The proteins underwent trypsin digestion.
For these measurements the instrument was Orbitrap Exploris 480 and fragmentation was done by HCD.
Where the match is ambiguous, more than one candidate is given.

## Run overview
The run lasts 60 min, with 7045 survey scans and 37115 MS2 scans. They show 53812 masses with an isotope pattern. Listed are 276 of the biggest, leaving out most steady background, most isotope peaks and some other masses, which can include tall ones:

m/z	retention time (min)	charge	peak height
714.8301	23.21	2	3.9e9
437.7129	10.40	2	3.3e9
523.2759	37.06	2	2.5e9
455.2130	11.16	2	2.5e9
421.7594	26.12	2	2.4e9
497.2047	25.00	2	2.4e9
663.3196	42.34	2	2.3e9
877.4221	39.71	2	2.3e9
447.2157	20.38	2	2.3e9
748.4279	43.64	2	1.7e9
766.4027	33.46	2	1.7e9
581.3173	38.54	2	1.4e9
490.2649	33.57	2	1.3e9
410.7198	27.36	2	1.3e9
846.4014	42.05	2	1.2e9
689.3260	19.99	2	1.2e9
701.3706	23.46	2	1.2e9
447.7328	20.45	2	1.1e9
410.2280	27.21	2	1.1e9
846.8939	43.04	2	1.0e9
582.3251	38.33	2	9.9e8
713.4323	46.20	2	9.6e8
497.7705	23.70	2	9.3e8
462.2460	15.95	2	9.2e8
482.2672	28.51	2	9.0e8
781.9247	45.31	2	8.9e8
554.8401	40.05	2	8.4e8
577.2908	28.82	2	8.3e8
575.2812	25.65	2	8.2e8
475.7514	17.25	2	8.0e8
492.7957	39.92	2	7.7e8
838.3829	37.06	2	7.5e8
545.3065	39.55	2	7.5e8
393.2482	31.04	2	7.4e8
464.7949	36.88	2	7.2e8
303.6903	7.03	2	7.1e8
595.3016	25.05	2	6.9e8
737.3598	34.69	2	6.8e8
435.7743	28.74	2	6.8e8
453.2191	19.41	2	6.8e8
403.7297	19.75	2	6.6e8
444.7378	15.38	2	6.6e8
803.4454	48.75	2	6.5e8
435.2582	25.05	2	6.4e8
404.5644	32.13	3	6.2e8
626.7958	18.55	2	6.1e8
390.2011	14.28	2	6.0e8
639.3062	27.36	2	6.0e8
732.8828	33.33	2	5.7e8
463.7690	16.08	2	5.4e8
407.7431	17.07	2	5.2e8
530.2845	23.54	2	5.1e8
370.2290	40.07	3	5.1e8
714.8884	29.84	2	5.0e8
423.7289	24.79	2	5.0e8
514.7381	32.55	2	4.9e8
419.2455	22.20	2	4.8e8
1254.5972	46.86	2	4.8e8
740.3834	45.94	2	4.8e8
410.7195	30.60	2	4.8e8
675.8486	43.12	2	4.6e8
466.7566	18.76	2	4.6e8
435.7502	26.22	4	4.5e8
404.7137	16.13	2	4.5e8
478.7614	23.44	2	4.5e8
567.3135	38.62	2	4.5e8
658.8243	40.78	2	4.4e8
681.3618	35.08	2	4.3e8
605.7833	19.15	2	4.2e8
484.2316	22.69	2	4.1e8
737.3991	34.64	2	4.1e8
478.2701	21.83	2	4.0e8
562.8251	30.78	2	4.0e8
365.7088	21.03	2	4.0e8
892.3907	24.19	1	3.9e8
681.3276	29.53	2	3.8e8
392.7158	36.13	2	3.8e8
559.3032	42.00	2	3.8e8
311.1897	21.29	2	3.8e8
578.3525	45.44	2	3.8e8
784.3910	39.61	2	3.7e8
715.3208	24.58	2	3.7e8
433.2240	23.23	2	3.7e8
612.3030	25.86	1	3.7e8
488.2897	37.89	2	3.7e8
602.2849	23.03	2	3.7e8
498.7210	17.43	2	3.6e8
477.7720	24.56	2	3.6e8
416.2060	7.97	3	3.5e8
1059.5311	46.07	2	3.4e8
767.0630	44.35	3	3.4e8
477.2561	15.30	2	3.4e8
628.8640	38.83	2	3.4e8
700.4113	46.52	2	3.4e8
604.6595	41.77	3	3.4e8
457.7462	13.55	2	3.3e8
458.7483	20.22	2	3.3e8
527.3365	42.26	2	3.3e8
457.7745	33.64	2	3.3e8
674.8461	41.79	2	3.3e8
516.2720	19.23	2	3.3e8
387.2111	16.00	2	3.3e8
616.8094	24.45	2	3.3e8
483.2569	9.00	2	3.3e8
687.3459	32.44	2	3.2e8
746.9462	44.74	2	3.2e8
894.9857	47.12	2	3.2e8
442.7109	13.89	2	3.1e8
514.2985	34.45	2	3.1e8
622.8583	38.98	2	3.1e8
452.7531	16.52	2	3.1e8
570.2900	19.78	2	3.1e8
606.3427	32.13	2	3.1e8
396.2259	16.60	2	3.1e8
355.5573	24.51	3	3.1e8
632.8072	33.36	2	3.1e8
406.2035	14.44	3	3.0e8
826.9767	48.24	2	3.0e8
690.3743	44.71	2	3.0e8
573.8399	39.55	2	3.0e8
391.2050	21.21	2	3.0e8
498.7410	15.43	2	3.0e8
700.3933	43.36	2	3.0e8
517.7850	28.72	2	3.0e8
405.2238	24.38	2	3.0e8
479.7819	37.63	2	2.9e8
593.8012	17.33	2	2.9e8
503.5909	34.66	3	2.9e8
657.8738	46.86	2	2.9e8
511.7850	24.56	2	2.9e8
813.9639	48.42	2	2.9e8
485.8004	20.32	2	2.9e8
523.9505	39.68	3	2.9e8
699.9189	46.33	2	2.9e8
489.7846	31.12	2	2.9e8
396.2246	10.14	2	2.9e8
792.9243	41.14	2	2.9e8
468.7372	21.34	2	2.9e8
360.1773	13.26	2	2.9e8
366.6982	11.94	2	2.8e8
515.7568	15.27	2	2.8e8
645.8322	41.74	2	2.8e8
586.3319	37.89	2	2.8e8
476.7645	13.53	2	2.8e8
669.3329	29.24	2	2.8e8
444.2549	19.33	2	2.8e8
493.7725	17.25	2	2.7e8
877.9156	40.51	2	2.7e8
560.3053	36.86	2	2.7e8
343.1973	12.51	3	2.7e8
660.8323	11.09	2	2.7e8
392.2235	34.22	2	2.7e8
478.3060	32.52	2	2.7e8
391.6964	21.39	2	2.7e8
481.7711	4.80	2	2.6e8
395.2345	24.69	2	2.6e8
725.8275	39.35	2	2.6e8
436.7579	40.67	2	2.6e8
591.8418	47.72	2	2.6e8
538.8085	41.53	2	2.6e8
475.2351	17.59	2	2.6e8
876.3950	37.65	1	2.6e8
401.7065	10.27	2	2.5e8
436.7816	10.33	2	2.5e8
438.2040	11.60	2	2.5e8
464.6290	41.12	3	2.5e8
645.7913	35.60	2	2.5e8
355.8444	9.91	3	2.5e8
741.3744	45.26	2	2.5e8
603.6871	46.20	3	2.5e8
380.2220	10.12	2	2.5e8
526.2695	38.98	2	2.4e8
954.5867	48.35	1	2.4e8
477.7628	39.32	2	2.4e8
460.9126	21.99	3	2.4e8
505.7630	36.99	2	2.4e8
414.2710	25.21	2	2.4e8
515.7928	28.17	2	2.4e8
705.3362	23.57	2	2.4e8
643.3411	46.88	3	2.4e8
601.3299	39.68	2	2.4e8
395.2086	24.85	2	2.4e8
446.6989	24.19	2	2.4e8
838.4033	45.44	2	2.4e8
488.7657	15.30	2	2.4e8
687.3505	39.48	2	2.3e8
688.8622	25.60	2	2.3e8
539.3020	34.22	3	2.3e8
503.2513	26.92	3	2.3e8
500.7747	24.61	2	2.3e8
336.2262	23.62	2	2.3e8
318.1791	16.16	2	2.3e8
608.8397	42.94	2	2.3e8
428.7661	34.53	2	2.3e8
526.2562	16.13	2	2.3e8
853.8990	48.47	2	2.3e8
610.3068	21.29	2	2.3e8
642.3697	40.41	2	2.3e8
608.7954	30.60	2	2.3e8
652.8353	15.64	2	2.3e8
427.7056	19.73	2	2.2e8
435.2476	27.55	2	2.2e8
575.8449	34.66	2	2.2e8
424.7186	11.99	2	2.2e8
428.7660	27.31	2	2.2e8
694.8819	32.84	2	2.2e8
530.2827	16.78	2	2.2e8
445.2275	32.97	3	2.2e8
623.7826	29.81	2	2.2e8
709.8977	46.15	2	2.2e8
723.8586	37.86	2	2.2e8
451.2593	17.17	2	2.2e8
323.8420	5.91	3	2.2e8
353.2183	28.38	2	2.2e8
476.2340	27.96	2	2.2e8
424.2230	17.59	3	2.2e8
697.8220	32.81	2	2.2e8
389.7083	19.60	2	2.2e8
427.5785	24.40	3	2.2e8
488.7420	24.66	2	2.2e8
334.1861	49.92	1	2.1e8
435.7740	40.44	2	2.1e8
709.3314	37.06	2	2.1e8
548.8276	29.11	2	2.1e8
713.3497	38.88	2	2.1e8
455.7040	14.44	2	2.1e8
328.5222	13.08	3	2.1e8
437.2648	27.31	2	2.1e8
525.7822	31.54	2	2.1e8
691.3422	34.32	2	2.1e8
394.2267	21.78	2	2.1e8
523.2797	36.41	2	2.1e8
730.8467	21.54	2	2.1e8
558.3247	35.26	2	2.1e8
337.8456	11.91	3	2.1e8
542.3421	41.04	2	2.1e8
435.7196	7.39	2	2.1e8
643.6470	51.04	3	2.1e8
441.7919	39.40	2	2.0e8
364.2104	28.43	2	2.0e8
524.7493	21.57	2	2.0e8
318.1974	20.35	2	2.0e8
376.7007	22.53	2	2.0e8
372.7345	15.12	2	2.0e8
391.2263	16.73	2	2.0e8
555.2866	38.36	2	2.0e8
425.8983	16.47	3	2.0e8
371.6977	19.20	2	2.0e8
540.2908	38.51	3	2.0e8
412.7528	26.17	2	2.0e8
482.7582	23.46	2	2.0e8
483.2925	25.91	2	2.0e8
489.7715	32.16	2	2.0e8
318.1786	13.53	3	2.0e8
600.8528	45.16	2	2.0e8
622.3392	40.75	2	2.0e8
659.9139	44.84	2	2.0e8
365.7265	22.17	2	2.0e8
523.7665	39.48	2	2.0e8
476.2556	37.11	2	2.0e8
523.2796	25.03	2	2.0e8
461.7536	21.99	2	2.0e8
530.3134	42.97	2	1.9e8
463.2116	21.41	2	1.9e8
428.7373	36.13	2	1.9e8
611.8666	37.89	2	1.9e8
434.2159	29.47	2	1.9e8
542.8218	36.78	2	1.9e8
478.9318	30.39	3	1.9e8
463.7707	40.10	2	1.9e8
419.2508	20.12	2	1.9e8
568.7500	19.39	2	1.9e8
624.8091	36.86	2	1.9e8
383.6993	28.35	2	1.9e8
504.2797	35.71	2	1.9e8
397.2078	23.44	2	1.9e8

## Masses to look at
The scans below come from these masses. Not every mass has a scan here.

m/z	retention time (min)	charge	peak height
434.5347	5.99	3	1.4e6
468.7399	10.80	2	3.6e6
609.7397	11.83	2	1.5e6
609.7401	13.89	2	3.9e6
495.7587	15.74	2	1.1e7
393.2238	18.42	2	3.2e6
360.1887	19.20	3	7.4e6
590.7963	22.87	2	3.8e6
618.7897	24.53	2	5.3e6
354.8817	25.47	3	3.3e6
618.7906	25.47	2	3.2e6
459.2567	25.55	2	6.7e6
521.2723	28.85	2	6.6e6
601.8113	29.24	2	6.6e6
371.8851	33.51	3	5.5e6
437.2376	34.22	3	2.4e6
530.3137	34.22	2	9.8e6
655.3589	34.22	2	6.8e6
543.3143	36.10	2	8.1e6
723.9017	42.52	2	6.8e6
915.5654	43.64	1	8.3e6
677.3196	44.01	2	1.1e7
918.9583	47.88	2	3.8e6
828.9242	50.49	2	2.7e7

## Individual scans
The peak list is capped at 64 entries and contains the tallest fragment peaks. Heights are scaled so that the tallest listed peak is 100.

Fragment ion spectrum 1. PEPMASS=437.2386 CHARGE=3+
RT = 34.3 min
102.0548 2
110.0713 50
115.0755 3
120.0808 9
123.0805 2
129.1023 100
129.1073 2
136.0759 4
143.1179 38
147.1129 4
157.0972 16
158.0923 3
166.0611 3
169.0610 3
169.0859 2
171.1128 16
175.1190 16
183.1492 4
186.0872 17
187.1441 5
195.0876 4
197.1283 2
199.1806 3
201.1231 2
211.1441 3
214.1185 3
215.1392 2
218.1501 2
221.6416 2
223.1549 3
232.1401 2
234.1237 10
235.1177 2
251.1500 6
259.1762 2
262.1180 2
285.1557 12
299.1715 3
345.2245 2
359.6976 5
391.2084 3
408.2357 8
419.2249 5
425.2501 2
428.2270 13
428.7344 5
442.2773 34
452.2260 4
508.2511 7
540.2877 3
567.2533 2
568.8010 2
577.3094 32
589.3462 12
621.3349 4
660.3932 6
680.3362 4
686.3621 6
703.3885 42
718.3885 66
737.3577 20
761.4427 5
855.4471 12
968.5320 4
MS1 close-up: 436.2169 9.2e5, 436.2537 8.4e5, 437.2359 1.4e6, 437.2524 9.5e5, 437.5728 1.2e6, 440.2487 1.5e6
Candidate: GVGQIHPIFADR (99%)
Peaks accounted for: a2 (129.1023), y6 (718.3885), imm. H (110.0713), y10++ (577.3094), internal GQ (186.0872), y1 (175.1190), b2 (157.0972), y7++ (428.2270), internal VGQ (285.1557), y7 (855.4471), imm. F (120.0808), y4 (508.2511), internal IH (251.1500), y7-H2O++ (419.2249), y6++ (359.6976), y5 (621.3349), y8 (968.5320), internal PI-CO (183.1492), internal IH-CO (223.1549), b3 (214.1185), y1-NH3 (158.0923), y9-NH3++ (540.2877), internal PI (211.1441), internal GQI (299.1715), y10-NH3++ (568.8010), internal HP (235.1177)

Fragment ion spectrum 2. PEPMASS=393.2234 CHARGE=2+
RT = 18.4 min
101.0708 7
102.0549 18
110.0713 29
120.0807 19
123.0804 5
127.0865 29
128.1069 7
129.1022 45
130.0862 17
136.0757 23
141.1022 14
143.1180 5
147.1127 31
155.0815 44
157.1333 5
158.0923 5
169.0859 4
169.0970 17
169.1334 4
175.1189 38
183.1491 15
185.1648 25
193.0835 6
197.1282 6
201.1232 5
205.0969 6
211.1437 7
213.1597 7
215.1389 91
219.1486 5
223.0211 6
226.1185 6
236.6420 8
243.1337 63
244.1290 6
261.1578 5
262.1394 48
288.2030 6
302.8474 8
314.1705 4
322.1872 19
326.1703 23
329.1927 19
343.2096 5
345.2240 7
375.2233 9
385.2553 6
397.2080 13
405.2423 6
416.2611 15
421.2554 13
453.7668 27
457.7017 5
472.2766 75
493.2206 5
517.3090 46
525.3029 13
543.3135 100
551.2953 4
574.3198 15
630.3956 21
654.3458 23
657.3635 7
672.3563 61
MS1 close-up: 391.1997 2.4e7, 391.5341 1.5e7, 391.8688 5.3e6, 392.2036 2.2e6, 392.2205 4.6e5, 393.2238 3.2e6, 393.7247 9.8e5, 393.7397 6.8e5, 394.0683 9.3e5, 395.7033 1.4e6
Candidate: LEAPIDK (99%)
Peaks accounted for: y5 (543.3135), a2 (215.1389), y4 (472.2766), b2 (243.1337), y6 (672.3563), y2 (262.1394), y1-H2O (129.1022), y1 (147.1127), internal PID (326.1703), y6-H2O (654.3458), imm. E (102.0549), y1-NH3 (130.0862), internal AP (169.0970), internal PI-CO (183.1491), internal AP-CO (141.1022), internal APID (397.2080), y5-H2O (525.3029), y3 (375.2233), y4++ (236.6420), internal PI (211.1437), y2-H2O (244.1290), b3 (314.1705)

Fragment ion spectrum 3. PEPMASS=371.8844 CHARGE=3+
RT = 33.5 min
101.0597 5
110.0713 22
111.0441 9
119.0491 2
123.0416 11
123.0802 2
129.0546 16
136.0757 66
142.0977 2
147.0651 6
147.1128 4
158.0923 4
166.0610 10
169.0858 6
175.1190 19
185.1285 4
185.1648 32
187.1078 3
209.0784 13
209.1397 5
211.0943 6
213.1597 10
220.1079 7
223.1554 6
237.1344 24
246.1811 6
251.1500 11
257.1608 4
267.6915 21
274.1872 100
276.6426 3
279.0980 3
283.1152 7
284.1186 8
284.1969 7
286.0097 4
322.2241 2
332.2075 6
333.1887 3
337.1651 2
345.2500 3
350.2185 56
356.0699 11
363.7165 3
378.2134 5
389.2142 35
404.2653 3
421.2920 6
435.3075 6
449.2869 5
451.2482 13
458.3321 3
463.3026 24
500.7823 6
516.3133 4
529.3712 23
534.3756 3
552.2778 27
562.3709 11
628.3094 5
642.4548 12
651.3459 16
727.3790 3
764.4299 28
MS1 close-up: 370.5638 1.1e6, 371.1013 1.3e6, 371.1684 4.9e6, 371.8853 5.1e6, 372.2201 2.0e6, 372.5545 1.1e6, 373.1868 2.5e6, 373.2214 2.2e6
Candidate: LVHLVYDVR (99%)
Peaks accounted for: y2 (274.1872), imm. Y (136.0757), b3 (350.2185), y3 (389.2142), a2 (185.1648), y6 (764.4299), y4 (552.2778), internal VH (237.1344), b4 (463.3026), imm. H (110.0713), y1 (175.1190), y5 (651.3459), y7++ (451.2482), internal HL (251.1500), b5 (562.3709), b2 (213.1597), internal HL-CO (223.1554), a4 (435.3075), y8++ (500.7823), b3-H2O (332.2075), internal VH-CO (209.1397), internal VHLV (449.2869), y2-NH3 (257.1608), y1-NH3 (158.0923), internal YD (279.0980), y4++ (276.6426), a5 (534.3756), a3 (322.2241)

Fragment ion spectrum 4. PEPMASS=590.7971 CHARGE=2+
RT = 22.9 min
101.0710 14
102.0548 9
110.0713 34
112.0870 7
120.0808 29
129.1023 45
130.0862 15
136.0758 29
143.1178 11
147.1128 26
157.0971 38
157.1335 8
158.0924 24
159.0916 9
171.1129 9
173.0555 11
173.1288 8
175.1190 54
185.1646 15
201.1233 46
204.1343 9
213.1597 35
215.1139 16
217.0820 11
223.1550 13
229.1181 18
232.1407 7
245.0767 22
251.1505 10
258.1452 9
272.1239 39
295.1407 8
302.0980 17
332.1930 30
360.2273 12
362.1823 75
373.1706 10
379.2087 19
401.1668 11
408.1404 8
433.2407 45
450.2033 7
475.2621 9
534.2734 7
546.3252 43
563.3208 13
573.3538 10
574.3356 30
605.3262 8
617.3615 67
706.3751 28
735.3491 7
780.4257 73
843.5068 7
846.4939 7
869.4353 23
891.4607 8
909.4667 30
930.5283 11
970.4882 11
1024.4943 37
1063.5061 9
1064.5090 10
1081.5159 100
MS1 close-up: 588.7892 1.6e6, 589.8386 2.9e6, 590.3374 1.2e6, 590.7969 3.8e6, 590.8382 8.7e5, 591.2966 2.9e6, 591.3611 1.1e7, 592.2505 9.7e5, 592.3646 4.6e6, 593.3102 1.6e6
Candidate: VGDEYALTGQK (99%)
Peaks accounted for: y10 (1081.5159), y7 (780.4257), y6 (617.3615), a2 (129.1023), y4 (433.2407), y5 (546.3252), b3 (272.1239), b2 (157.0971), y9 (1024.4943), y3 (332.1930), y8 (909.4667), imm. Y (136.0758), y1 (147.1128), internal DE (245.0767), internal GDE (302.0980), y1-NH3 (130.0862), imm. Q (101.0710), internal GD (173.0555), b4 (401.1668), internal DE-CO (217.0820), a4 (373.1706), y10-H2O iso1 (1064.5090), y10-H2O (1063.5061), imm. E (102.0548), y2-NH3 (258.1452), internal DEY (408.1404), y8-H2O (891.4607)

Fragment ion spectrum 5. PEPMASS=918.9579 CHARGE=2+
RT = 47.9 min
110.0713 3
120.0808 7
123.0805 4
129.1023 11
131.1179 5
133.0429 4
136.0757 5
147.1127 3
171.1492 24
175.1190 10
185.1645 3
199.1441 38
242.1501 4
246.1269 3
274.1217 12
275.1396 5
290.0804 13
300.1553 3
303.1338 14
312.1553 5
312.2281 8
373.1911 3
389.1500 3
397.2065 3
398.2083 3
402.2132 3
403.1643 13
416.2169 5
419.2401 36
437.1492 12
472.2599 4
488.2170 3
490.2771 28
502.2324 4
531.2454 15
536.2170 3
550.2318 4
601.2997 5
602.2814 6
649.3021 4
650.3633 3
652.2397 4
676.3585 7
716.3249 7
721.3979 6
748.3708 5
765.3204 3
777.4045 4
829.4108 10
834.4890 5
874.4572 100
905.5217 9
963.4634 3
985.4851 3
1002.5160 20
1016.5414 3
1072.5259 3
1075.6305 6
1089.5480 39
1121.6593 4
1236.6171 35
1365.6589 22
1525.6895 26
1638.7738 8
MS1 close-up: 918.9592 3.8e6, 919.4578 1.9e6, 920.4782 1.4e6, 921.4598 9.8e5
Candidate: VVIC[Carbamidomethyl]EFSQPTWAPFR (99%)
Peaks accounted for: y7 (874.4572), y9 (1089.5480), b2 (199.1441), y3 (419.2401), y10 (1236.6171), y4 (490.2771), y12 (1525.6895), a2 (171.1492), y11 (1365.6589), y8 (1002.5160), internal IC[Carbamidomethyl]E (403.1643), internal C[Carbamidomethyl]E (290.0804), internal C[Carbamidomethyl]EF (437.1492), internal IC[Carbamidomethyl] (274.1217), y1 (175.1190), y13 (1638.7738), b3 (312.2281), imm. F (120.0808), y5 (676.3585), b5 (601.2997), b6 (748.3708), imm. C(cam) (133.0429), internal VIC[Carbamidomethyl]E (502.2324), y6 (777.4045), internal IC[Carbamidomethyl]EF (550.2318), b4 (472.2599), y3-NH3 (402.2132), b8 (963.4634), y8-NH3 (985.4851), internal VIC[Carbamidomethyl] (373.1911), internal IC[Carbamidomethyl]-CO (246.1269), y9-NH3 (1072.5259)
Probably co-isolated: GVLKPGVELVEPTSGNTGIALAYVAAAR [z=3] - y6 (650.3633), y7 (721.3979), y8 (834.4890), y9 (905.5217), y11 (1075.6305), b11 (1121.6593)

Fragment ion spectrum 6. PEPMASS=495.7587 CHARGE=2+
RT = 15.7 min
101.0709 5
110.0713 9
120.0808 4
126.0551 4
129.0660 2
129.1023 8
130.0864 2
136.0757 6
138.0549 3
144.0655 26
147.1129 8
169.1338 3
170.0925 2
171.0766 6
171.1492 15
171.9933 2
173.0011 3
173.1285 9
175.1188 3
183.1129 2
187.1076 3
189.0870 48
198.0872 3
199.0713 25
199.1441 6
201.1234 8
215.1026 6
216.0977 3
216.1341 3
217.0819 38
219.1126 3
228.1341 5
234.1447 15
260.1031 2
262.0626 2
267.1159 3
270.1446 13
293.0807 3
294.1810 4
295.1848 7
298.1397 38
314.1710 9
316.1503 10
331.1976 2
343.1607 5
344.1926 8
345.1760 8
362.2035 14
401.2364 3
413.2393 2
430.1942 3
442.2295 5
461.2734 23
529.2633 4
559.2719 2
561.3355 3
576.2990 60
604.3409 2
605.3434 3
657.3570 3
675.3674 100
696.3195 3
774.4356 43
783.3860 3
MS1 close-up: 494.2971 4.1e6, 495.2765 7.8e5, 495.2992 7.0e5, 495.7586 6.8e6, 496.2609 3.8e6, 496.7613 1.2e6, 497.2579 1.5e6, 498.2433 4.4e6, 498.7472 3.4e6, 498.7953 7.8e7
Candidate: DTVVDVQSK (99%)
Peaks accounted for: y6 (675.3674), y5 (576.2990), a2 (189.0870), y7 (774.4356), b2 (217.0819), b3-H2O (298.1397), b2-H2O (199.0713), y4 (461.2734), internal VV-CO (171.1492), y2 (234.1447), y3 (362.2035), b3 (316.1503), internal TV-CO (173.1285), internal VVD (314.1710), y3-NH3 (345.1760), y1 (147.1129), internal TV (201.1234), y3-H2O (344.1926), y1-H2O (129.1023), internal VV (199.1441), internal VD (215.1026), internal VQ (228.1341), internal VDVQ (442.2295), internal DVQ (343.1607), imm. Q (101.0709), internal VD-CO (187.1076), internal DVQS (430.1942), internal QS (216.0977), internal QS-H2O (198.0872), y6-H2O (657.3570), y2-H2O (216.1341), internal VVDV (413.2393), y1-NH3 (130.0864), internal TV-H2O (183.1129), y5-NH3 (559.2719)

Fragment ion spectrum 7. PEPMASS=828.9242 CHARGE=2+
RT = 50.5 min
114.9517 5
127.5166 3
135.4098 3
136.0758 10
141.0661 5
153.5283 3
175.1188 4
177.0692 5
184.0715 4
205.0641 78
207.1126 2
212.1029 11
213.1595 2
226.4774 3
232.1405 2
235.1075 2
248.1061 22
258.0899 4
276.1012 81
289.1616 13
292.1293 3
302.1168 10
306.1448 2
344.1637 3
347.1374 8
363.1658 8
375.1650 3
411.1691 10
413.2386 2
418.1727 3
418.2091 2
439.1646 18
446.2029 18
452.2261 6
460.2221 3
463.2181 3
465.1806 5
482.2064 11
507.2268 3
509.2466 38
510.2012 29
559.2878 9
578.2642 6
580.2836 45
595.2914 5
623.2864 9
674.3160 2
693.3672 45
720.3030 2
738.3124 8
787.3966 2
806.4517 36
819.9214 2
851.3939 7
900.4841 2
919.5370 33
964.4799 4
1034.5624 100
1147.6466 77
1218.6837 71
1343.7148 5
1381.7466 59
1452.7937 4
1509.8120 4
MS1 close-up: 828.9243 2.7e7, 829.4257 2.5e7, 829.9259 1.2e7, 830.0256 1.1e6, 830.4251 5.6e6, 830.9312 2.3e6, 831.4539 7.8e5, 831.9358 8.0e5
Candidate: M[Oxidation]GAYAIDLLLAGYGGR (99%)
Peaks accounted for: y10 (1034.5624), b3 (276.1012), b2 (205.0641), y11 (1147.6466), y12 (1218.6837), y13 (1381.7466), y7 (693.3672), y6 (580.2836), y5 (509.2466), y8 (806.4517), y9 (919.5370), b5 (510.2012), a3 (248.1061), b4 (439.1646), b5-CH4SO (446.2029), y3 (289.1616), b3-CH4SO (212.1029), a5 (482.2064), a4 (411.1691), imm. Y (136.0758), b6-CH4SO (559.2878), b6 (623.2864), internal GAYA (363.1658), b7 (738.3124), b8 (851.3939), y4 (452.2261), a2 (177.0692), a6 (595.2914), b2-CH4SO (141.0661), y14 (1452.7937), b9 (964.4799), b3-H2O (258.0899), y15 (1509.8120), y1 (175.1188), b4-CH4SO (375.1650), internal GAY (292.1293), internal YAID (463.2181), internal AY (235.1075), y2 (232.1405), b8-CH4SO (787.3966), internal AY-CO (207.1126), b9-CH4SO (900.4841), b7-H2O (720.3030), internal AYA (306.1448), b7-CH4SO (674.3160), parent-H2O++ (819.9214), internal AIDL (413.2386)

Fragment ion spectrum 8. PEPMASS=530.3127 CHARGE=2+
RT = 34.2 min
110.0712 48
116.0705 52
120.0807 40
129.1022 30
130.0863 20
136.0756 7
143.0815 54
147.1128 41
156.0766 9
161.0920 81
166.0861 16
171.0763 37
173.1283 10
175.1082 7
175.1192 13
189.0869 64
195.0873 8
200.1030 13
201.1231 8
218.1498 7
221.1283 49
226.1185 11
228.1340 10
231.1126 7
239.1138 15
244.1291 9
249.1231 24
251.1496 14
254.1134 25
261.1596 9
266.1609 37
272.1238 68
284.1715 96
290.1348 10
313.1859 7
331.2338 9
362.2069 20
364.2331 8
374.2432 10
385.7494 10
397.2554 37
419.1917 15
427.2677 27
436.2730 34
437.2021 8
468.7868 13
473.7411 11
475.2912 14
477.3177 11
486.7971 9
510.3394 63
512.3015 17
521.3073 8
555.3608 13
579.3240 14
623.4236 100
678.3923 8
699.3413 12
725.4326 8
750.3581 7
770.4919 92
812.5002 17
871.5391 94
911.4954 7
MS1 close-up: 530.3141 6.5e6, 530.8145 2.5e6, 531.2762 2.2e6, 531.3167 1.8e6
Candidate: STTFILIHK (99%)
Peaks accounted for: y5 (623.4236), y2 (284.1715), y7 (871.5391), y6 (770.4919), a2 (161.0920), b3-H2O (272.1238), b2 (189.0869), y4 (510.3394), internal TF-CO (221.1283), imm. H (110.0712), y1 (147.1128), imm. F (120.0807), b2-H2O (171.0763), y2-H2O (266.1609), y3 (397.2554), y7++ (436.2730), y1-H2O (129.1022), y7-H2O++ (427.2677), internal TF (249.1231), y1-NH3 (130.0863), internal TFI (362.2069), b4-H2O (419.1917), internal TFIL (475.2912), internal IH (251.1496), internal ILIH (477.3177), y6++ (385.7494), internal FIL (374.2432), b3 (290.1348), internal FI (261.1596), y8++ (486.7971), b4 (437.2021), internal LIH (364.2331), parent-H2O++ (521.3073), internal TF-H2O (231.1126)

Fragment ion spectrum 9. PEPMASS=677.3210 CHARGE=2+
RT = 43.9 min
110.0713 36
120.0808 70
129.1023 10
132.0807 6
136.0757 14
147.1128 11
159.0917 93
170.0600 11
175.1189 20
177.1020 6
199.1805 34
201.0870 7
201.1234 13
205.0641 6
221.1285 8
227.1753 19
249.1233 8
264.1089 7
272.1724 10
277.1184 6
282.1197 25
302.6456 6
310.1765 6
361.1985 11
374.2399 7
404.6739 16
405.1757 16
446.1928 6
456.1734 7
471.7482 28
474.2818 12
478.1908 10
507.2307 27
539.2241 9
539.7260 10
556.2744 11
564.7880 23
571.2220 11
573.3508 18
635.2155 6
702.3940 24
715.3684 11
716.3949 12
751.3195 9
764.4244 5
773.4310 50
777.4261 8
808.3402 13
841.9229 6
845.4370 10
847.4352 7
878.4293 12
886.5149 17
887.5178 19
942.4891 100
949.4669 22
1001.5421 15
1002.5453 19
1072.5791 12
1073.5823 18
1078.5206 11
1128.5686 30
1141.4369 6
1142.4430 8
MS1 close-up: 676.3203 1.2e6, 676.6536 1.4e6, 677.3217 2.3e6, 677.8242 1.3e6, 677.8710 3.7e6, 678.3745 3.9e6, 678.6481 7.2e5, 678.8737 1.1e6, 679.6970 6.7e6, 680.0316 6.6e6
Candidate: no peptide assigned
Some peaks fit a peptide that may have been co-isolated: SGHPGAPM[Oxidation]GM[Oxidation]ADIAEVLWR [z=3] - y1 (175.1189), b3 (282.1197), y2 (361.1985), y3 (474.2818), b6 (507.2307), y4 (573.3508), y5 (702.3940), b8 (751.3195), y6 (773.4310), b9 (808.3402), y7 (886.5149), y8 (1001.5421), y9 (1072.5791), b12 (1141.4369)

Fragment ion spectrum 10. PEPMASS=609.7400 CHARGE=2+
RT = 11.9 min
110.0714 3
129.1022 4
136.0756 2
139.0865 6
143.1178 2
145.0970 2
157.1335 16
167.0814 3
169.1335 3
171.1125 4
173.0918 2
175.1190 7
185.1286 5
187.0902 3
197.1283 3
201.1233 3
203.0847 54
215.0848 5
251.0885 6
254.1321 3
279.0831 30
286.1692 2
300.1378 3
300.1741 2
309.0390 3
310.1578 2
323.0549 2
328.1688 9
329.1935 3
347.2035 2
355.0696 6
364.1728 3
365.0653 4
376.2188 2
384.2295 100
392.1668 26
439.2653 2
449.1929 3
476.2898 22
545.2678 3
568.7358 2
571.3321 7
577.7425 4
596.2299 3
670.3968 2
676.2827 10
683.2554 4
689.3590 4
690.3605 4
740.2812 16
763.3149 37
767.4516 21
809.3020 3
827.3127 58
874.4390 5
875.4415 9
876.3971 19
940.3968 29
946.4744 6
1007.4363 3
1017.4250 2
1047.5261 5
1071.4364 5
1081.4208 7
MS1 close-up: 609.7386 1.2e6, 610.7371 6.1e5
Candidate: M[Oxidation]MISGSM[Oxidation]C[Carbamidomethyl]NR (98%)
Peaks accounted for: y7 (827.3127), y7-CH4SO (763.3149), b2 (279.0831), y8 (940.3968), b3 (392.1668), y8-CH4SO (876.3971), y6 (740.2812), y6-CH4SO (676.2827), b3-CH4SO (328.1688), y1 (175.1190), a2 (251.0885), b2-CH4SO (215.0848), y9 (1071.4364), parent-CH4SO++ (577.7425), y5 (683.2554), y7-H2O (809.3020), y3 (449.1929), y4 (596.2299), a3 (364.1728), y9-CH4SO (1007.4363)

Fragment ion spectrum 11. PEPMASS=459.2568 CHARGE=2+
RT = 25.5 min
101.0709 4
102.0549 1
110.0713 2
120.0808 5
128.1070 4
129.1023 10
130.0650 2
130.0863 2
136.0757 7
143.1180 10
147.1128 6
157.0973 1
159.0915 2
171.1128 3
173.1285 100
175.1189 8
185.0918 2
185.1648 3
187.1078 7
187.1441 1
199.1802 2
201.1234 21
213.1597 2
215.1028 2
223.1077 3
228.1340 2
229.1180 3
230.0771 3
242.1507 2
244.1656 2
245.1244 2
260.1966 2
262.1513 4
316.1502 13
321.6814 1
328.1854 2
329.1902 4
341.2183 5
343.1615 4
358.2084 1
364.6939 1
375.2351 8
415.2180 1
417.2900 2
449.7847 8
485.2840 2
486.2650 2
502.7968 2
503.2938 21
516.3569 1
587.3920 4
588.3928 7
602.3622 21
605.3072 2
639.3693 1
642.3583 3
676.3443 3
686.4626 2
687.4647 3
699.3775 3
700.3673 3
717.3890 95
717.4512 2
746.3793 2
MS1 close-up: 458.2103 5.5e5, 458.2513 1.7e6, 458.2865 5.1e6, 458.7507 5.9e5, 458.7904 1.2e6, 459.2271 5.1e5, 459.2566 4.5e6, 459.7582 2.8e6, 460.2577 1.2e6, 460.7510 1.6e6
Candidate: SIDVQISR (95%)
Peaks accounted for: a2 (173.1285), y6 (717.3890), y5 (602.3622), b2 (201.1234), y4 (503.2938), b3 (316.1502), y3 (375.2351), y1 (175.1189), internal DV-CO (187.1078), internal VQI (341.2183), internal DVQ (343.1615), y2 (262.1513), imm. Q (101.0709), internal ID (229.1180), y6-NH3 (700.3673), y6-H2O (699.3775), y4-NH3 (486.2650), y4-H2O (485.2840), internal VQ (228.1340), internal DV (215.1028), y2-NH3 (245.1244), internal IDV (328.1854), internal QI (242.1507), b4 (415.2180), y3-NH3 (358.2084)

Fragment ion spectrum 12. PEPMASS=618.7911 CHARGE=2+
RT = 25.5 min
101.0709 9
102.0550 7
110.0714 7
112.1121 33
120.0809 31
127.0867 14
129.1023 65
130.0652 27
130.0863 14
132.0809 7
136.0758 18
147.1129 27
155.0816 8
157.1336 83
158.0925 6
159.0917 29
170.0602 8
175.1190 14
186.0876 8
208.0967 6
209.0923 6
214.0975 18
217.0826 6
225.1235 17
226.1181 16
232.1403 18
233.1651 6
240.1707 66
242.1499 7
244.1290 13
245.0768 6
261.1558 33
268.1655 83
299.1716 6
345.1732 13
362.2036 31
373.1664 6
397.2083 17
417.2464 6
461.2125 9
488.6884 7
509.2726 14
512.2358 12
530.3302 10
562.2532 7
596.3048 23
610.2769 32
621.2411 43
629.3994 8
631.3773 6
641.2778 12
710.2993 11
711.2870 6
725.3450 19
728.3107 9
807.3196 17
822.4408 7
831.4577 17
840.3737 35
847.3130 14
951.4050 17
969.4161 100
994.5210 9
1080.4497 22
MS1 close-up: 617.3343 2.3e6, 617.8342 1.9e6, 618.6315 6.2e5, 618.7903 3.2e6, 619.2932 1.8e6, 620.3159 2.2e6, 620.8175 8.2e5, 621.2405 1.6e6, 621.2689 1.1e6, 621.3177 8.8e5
Candidate: [Delta:H(2)C(2)]-LQEDESFTNK (90%)
Peaks accounted for: y8 (969.4161), b2 (268.1655), a2 (240.1707), y1-H2O (129.1023), y7 (840.3737), y2 (261.1558), a1 (112.1121), parent-NH3++ (610.2769), imm. F (120.0809), y3 (362.2036), y1 (147.1129), y5 (596.3048), y9-NH3 (1080.4497), y6 (725.3450), y8-H2O (951.4050), b3 (397.2083), y1-NH3 (130.0863), y4 (509.2726), y3-NH3 (345.1732), y2-NH3 (244.1290), b4 (512.2358), b5 (641.2778), b6-H2O (710.2993), b6 (728.3107), imm. Q (101.0709), imm. E (102.0550), b6-NH3 (711.2870), internal ED (245.0768), internal ES (217.0826)

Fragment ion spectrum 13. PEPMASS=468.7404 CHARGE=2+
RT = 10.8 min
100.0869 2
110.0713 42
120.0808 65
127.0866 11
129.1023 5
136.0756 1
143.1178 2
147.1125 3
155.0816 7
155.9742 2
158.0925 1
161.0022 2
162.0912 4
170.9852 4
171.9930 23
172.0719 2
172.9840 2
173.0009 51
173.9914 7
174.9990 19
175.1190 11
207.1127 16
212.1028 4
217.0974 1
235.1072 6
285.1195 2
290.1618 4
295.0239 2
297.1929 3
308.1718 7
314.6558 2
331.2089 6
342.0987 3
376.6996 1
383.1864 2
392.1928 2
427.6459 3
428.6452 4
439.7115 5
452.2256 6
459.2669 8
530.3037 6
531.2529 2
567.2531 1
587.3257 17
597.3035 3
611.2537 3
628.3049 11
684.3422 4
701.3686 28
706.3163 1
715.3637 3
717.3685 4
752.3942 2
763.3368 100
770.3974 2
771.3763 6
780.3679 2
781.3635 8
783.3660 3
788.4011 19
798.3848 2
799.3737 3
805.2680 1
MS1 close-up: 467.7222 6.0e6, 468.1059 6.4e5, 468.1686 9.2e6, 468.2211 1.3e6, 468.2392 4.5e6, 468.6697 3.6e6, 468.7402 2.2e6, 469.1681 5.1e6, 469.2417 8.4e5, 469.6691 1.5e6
Candidate: unknown

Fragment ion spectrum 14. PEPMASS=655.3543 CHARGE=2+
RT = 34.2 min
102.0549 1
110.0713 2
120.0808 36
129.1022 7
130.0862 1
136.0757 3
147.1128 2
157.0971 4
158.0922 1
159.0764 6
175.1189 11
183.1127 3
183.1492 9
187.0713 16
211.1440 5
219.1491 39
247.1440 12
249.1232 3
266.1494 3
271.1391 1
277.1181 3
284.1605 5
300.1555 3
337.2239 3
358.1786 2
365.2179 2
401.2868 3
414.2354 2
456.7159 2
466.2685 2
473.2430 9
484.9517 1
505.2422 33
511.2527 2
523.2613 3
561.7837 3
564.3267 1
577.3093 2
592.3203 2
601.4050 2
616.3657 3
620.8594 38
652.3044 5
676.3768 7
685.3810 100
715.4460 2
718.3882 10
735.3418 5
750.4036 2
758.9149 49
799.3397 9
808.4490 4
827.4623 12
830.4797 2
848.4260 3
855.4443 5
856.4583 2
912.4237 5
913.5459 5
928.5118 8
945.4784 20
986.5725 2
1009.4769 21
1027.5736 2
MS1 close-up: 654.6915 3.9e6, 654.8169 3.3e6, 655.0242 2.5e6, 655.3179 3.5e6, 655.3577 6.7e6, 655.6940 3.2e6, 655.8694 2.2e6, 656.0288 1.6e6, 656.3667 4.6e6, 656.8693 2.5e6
The same neutral mass as scan 1, in a different charge state and at about the same time. Recurring here: that scan's b2, y1, y6, y7 and y10++.
Candidate: GVGQIHPIFADR (90%)
Peaks accounted for: imm. F (120.0808), y1 (175.1189), y6 (718.3882), a2 (129.1022), y7 (855.4443), b2 (157.0971), imm. H (110.0713), y10++ (577.3093), b6 (592.3203), y1-NH3 (158.0922), a6 (564.3267)
Probably co-isolated: DALPLM[Oxidation]ENAYR [z=2] - b2 (187.0713), b3 (300.1555), y4 (523.2613), y5 (652.3044), y6 (799.3397), y7 (912.4237), y8 (1009.4769)

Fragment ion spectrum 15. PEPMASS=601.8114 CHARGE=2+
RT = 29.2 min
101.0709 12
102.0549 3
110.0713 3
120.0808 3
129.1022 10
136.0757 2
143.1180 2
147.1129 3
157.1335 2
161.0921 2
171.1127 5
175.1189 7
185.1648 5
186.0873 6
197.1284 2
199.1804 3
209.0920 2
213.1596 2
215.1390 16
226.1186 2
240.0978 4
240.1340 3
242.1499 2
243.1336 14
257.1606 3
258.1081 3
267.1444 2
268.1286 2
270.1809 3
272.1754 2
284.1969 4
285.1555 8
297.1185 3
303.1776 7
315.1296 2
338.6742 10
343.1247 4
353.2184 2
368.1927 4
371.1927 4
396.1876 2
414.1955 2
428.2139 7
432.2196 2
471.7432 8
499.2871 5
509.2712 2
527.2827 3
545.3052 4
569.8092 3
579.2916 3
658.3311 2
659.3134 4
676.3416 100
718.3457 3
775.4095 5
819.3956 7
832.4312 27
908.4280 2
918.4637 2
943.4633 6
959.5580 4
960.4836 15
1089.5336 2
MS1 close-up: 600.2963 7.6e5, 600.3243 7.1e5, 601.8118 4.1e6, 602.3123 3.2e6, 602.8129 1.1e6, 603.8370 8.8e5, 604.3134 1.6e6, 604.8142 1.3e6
Candidate: LEQGVPFEQR (99%)
Peaks accounted for: y5 (676.3416), y7 (832.4312), a2 (215.1390), y8 (960.4836), b2 (243.1336), imm. Q (101.0709), y5++ (338.6742), y8-H2O++ (471.7432), internal QGV (285.1555), y2 (303.1776), b4 (428.2139), y1 (175.1189), y8-NH3 (943.4633), internal QG (186.0873), a5 (499.2871), y6 (775.4095), y5-NH3 (659.3134), b3 (371.1927), internal EQ-H2O (240.0978), imm. F (120.0808), imm. E (102.0549), y4 (579.2916), internal EQG-H2O (297.1185), internal EQ (258.1081), b5 (527.2827), internal VP (197.1284), y9 (1089.5336), internal EQG (315.1296), y3 (432.2196), b5-H2O (509.2712), y5-H2O (658.3311), internal EQGV (414.1955)

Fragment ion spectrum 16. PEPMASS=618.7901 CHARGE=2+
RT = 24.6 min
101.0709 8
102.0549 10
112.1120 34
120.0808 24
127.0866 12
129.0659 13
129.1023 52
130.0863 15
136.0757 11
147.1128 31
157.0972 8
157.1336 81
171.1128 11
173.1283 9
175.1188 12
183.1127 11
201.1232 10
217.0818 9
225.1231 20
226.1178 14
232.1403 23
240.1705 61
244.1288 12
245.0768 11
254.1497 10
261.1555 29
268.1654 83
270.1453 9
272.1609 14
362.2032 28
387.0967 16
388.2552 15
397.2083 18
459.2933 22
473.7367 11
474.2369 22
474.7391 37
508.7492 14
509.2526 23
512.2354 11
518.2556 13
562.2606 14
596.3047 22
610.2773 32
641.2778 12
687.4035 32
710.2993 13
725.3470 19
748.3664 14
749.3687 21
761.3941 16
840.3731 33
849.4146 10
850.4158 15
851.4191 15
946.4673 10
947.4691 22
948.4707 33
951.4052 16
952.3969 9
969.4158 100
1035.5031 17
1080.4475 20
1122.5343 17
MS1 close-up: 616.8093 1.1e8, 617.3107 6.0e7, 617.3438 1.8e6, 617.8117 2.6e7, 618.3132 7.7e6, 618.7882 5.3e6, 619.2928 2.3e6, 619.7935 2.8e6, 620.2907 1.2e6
The same precursor as scan 12. Recurring here: scan 12's b5, y1, y2, y3, y5, y6, y7 and y8.
Candidate: [Delta:H(2)C(2)]-LQEDESFTNK (90%)
Peaks accounted for: y8 (969.4158), b2 (268.1654), a2 (240.1705), y1-H2O (129.1023), a1 (112.1120), y7 (840.3731), parent-NH3++ (610.2773), y1 (147.1128), y2 (261.1555), y3 (362.2032), imm. F (120.0808), y5 (596.3047), y9-NH3 (1080.4475), y6 (725.3470), b3 (397.2083), y8-H2O (951.4052), y1-NH3 (130.0863), b6-H2O (710.2993), y2-NH3 (244.1288), b5 (641.2778), b4 (512.2354), internal ED (245.0768), imm. E (102.0549), internal ES (217.0818), y8-NH3 (952.3969), imm. Q (101.0709)

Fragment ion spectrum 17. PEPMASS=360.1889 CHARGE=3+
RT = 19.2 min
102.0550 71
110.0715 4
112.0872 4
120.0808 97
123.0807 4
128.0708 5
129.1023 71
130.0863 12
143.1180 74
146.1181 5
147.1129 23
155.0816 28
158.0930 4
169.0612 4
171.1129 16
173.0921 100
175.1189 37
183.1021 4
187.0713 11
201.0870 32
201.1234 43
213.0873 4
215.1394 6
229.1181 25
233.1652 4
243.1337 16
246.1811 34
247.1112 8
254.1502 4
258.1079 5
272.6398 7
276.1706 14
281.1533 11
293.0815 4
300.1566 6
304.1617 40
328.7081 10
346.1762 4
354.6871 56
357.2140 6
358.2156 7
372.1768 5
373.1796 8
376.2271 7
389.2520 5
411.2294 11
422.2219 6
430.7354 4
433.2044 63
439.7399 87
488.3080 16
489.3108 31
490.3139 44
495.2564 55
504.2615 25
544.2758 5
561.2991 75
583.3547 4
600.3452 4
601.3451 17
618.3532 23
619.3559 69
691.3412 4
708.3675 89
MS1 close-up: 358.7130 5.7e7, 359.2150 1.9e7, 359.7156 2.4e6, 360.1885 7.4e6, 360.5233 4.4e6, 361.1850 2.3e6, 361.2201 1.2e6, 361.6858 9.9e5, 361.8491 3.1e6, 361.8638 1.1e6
Candidate: AEGLFKEER (99%)
Peaks accounted for: a2 (173.0921), imm. F (120.0808), y5 (708.3675), y7++ (439.7399), y4 (561.2991), internal GL-CO (143.1180), imm. E (102.0550), y3 (433.2044), y5++ (354.6871), y8-H2O++ (495.2564), y2 (304.1617), y1 (175.1189), b2 (201.0870), y8++ (504.2615), internal GL (171.1129), internal FK (276.1706), y4++ (281.1533), internal EG (187.0713), y6++ (411.2294), y4-NH3++ (272.6398), internal EGL (300.1566), internal LFK (389.2520), b3 (258.1079), y4-NH3 (544.2758), internal EG-H2O (169.0612), y1-NH3 (158.0930), imm. R-NH3 (112.0872), y5-NH3 (691.3412), y5-NH3++ (346.1762), y7-H2O++ (430.7354)

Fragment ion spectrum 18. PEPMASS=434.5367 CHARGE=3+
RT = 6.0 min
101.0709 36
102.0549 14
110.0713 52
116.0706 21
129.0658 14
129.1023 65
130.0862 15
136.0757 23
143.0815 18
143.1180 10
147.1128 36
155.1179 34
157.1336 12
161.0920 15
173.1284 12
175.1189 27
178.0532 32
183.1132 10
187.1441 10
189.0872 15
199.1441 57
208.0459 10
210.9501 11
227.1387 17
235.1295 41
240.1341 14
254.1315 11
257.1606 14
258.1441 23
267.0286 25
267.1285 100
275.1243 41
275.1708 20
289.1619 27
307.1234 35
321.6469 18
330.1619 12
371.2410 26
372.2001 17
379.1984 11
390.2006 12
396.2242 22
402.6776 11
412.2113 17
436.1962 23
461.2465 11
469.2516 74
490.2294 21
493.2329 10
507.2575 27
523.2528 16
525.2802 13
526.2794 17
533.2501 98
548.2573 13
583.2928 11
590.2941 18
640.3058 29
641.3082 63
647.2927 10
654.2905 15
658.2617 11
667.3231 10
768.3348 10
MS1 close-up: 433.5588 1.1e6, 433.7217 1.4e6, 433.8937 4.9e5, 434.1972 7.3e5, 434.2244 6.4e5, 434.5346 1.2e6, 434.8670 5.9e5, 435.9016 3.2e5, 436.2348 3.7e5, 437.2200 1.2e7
Candidate: STQHSEEIDQK (90%)
Peaks accounted for: y1-H2O (129.1023), imm. H (110.0713), y1 (147.1128), imm. Q (101.0709), b4-H2O (436.1962), y2-NH3 (258.1441), y2 (275.1708), y1-NH3 (130.0862), a2 (161.0920), b2 (189.0872), imm. E (102.0549), y2-H2O (257.1606), y9-H2O++ (548.2573), y3 (390.2006), y8++ (493.2329)

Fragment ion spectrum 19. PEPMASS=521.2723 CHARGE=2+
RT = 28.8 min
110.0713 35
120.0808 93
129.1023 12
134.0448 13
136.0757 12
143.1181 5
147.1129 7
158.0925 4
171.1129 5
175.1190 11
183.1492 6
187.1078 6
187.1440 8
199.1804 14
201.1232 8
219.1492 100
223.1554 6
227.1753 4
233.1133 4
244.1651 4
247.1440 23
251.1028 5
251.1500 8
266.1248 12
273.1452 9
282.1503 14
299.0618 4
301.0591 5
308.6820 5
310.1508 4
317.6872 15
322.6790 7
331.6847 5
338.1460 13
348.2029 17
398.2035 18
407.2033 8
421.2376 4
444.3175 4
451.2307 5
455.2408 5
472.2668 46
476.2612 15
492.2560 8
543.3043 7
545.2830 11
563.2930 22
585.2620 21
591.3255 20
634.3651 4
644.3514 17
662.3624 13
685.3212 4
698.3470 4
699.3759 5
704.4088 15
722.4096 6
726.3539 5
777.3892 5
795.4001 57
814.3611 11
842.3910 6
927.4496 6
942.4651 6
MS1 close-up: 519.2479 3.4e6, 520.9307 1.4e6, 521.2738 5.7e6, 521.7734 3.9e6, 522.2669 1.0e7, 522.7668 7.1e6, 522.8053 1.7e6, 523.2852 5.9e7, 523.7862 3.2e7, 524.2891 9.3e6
Candidate: VFPIHQSVD (99%)
Peaks accounted for: a2 (219.1492), imm. F (120.0808), y7 (795.4001), imm. H (110.0713), b2 (247.1440), internal PIHQS (563.2930), y5 (585.2620), y7++ (398.2035), internal PIH (348.2029), internal PIHQ (476.2612), y1 (134.0448), internal PIHQSV (662.3624), internal HQ (266.1248), internal IH (251.1500), internal IH-CO (223.1554), internal SV (187.1078), y8 (942.4651), y7-H2O (777.3892), y2 (233.1133), y6 (698.3470)

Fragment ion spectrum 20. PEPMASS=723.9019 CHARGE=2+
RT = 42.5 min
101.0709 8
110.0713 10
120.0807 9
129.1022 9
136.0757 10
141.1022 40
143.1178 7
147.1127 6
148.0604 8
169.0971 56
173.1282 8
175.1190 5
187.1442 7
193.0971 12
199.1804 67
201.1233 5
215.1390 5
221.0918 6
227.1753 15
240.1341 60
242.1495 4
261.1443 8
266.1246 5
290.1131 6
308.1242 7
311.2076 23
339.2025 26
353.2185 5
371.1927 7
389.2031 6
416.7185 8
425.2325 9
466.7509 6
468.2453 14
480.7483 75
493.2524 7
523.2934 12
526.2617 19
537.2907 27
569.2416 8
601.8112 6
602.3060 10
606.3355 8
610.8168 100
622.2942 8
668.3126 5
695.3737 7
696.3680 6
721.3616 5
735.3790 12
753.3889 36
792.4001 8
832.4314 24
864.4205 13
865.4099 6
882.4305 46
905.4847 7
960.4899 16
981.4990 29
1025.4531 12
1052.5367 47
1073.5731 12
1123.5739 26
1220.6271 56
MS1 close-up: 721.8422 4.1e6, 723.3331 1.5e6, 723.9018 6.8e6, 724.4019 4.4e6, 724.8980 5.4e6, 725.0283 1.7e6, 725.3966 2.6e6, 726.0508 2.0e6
Candidate: LIPAAVEGGLHQIE (99%)
Peaks accounted for: y12++ (610.8168), a2 (199.1804), internal PAA (240.1341), y12 (1220.6271), internal PA (169.0971), y10 (1052.5367), y8 (882.4305), internal PA-CO (141.1022), y7 (753.3889), y9 (981.4990), internal PAAV (339.2025), y11 (1123.5739), y4 (526.2617), b2 (227.1753), internal PAAVE (468.2453), y8-H2O (864.4205), y7-H2O (735.3790), y12-NH3++ (602.3060), imm. H (110.0713), imm. Q (101.0709), y1 (148.0604), y2 (261.1443), y3-H2O (371.1927), y6 (696.3680), y12-H2O++ (601.8112), y8-NH3 (865.4099), y3 (389.2031), internal HQ (266.1246), internal IPAA (353.2185), internal QI (242.1495)

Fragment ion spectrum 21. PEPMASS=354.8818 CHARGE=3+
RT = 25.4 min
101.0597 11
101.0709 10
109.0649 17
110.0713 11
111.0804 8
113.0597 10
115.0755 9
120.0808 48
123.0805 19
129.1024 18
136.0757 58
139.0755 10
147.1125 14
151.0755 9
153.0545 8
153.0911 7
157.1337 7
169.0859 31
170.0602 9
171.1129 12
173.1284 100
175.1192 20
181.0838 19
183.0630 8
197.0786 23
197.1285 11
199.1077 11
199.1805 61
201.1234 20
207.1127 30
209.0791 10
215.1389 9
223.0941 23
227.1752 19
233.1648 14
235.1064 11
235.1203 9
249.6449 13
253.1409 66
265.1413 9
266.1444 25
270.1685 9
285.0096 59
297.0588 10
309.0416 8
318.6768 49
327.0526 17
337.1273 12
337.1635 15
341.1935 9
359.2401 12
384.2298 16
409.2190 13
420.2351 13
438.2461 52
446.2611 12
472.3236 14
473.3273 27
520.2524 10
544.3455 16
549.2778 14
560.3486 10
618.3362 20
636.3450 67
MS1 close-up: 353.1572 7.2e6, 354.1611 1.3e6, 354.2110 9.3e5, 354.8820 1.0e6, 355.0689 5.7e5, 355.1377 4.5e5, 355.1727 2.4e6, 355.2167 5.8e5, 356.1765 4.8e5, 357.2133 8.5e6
Candidate: LLTVPTPHGK (99%)
Peaks accounted for: y6 (636.3450), a2 (199.1805), y4 (438.2461), y6++ (318.6768), y6-H2O (618.3362), b2 (227.1752), y1-H2O (129.1024), y1 (147.1125), y4-H2O (420.2351), imm. H (110.0713), y3 (341.1935)

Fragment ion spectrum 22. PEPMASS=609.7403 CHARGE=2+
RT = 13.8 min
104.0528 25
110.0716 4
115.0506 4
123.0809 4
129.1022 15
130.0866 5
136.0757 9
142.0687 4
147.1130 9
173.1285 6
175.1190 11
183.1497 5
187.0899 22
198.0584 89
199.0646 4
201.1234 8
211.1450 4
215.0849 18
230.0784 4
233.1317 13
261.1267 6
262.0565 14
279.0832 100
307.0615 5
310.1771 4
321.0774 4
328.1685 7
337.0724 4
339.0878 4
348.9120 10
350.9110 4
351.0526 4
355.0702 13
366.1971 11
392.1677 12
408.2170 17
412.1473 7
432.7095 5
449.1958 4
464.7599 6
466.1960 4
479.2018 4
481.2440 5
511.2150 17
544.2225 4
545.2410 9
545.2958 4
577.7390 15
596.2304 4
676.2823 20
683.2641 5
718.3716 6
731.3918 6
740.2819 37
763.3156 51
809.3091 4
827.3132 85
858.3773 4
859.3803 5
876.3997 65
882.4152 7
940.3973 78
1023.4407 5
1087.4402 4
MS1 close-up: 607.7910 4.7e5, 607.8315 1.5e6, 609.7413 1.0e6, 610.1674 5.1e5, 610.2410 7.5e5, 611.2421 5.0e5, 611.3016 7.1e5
Same precursor as scan 10, but 2 min later. A modification may sit on another residue here, which would move the fragments between the two sites. Recurring here: that scan's b3, y1, y3, y4, y5, y6, y7 and y8.
Candidate: MM[Oxidation]ISGSM[Oxidation]C[Carbamidomethyl]NR (98%)
Peaks accounted for: b2 (279.0832), y7 (827.3132), y8 (940.3973), y8-CH4SO (876.3997), y7-CH4SO (763.3156), y6 (740.2819), imm. M (104.0528), y6-CH4SO (676.2823), b2-CH4SO (215.0849), parent-CH4SO++ (577.7390), b3 (392.1677), y1 (175.1190), b3-CH4SO (328.1685), y5 (683.2641), y9-CH4SO (1023.4407), y3 (449.1958), y9++ (544.2225), y7-H2O (809.3091), y4 (596.2304), b4 (479.2018), y9 (1087.4402)

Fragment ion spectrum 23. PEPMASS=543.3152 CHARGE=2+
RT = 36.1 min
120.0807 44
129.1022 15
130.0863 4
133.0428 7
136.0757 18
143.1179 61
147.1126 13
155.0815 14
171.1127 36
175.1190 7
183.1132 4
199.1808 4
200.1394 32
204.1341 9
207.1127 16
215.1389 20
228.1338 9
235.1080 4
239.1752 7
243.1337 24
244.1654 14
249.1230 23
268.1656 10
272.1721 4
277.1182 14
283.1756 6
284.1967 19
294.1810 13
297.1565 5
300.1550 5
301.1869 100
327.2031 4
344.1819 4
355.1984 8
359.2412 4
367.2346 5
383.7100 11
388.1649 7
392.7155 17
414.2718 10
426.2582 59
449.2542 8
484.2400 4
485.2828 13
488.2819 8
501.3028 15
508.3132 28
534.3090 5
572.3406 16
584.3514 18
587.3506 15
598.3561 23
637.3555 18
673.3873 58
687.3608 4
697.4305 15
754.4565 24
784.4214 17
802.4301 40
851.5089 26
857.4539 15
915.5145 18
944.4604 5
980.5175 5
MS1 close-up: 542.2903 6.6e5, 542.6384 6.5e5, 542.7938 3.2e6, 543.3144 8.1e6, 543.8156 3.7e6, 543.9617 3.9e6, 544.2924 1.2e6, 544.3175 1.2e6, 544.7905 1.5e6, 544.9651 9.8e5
Candidate: GLLETASLPGK (99%)
Peaks accounted for: y3 (301.1869), a2 (143.1179), y7 (673.3873), y8 (802.4301), b2 (171.1127), internal LE (243.1337), internal LE-CO (215.1389), b3 (284.1967), y9 (915.5145), y8-H2O (784.4214), y8-H2O++ (392.7155), y6 (572.3406), y5 (501.3028), y1-H2O (129.1022), internal PG (155.0815), y1 (147.1126), y4 (414.2718), internal LPG (268.1656), y2 (204.1341), internal SLPG (355.1984), y9-H2O++ (449.2542), y3-H2O (283.1756), parent-H2O++ (534.3090), internal LET (344.1819), y1-NH3 (130.0863)
Probably co-isolated: EAHHIVGEAVVEAIR [z=3] - y1 (175.1190), y3 (359.2412), y4 (488.2819), y5 (587.3506), b6 (687.3608), b9 (944.4604)

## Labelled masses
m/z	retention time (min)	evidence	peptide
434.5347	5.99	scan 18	STQHSEEIDQK
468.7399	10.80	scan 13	unknown
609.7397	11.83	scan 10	M[Oxidation]MISGSM[Oxidation]C[Carbamidomethyl]NR
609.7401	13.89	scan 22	MM[Oxidation]ISGSM[Oxidation]C[Carbamidomethyl]NR
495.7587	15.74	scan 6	DTVVDVQSK
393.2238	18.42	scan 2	LEAPIDK
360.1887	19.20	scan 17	AEGLFKEER
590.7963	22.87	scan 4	VGDEYALTGQK
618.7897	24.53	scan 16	[Delta:H(2)C(2)]-LQEDESFTNK
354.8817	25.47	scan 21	LLTVPTPHGK
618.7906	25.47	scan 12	[Delta:H(2)C(2)]-LQEDESFTNK
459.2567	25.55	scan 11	SIDVQISR
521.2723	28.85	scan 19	VFPIHQSVD
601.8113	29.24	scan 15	LEQGVPFEQR
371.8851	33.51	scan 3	LVHLVYDVR
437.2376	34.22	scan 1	GVGQIHPIFADR
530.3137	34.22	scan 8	STTFILIHK
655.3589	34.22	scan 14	GVGQIHPIFADR
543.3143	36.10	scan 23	GLLETASLPGK
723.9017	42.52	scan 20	LIPAAVEGGLHQIE
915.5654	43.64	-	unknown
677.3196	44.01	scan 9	unknown
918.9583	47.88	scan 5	VVIC[Carbamidomethyl]EFSQPTWAPFR
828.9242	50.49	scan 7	M[Oxidation]GAYAIDLLLAGYGGR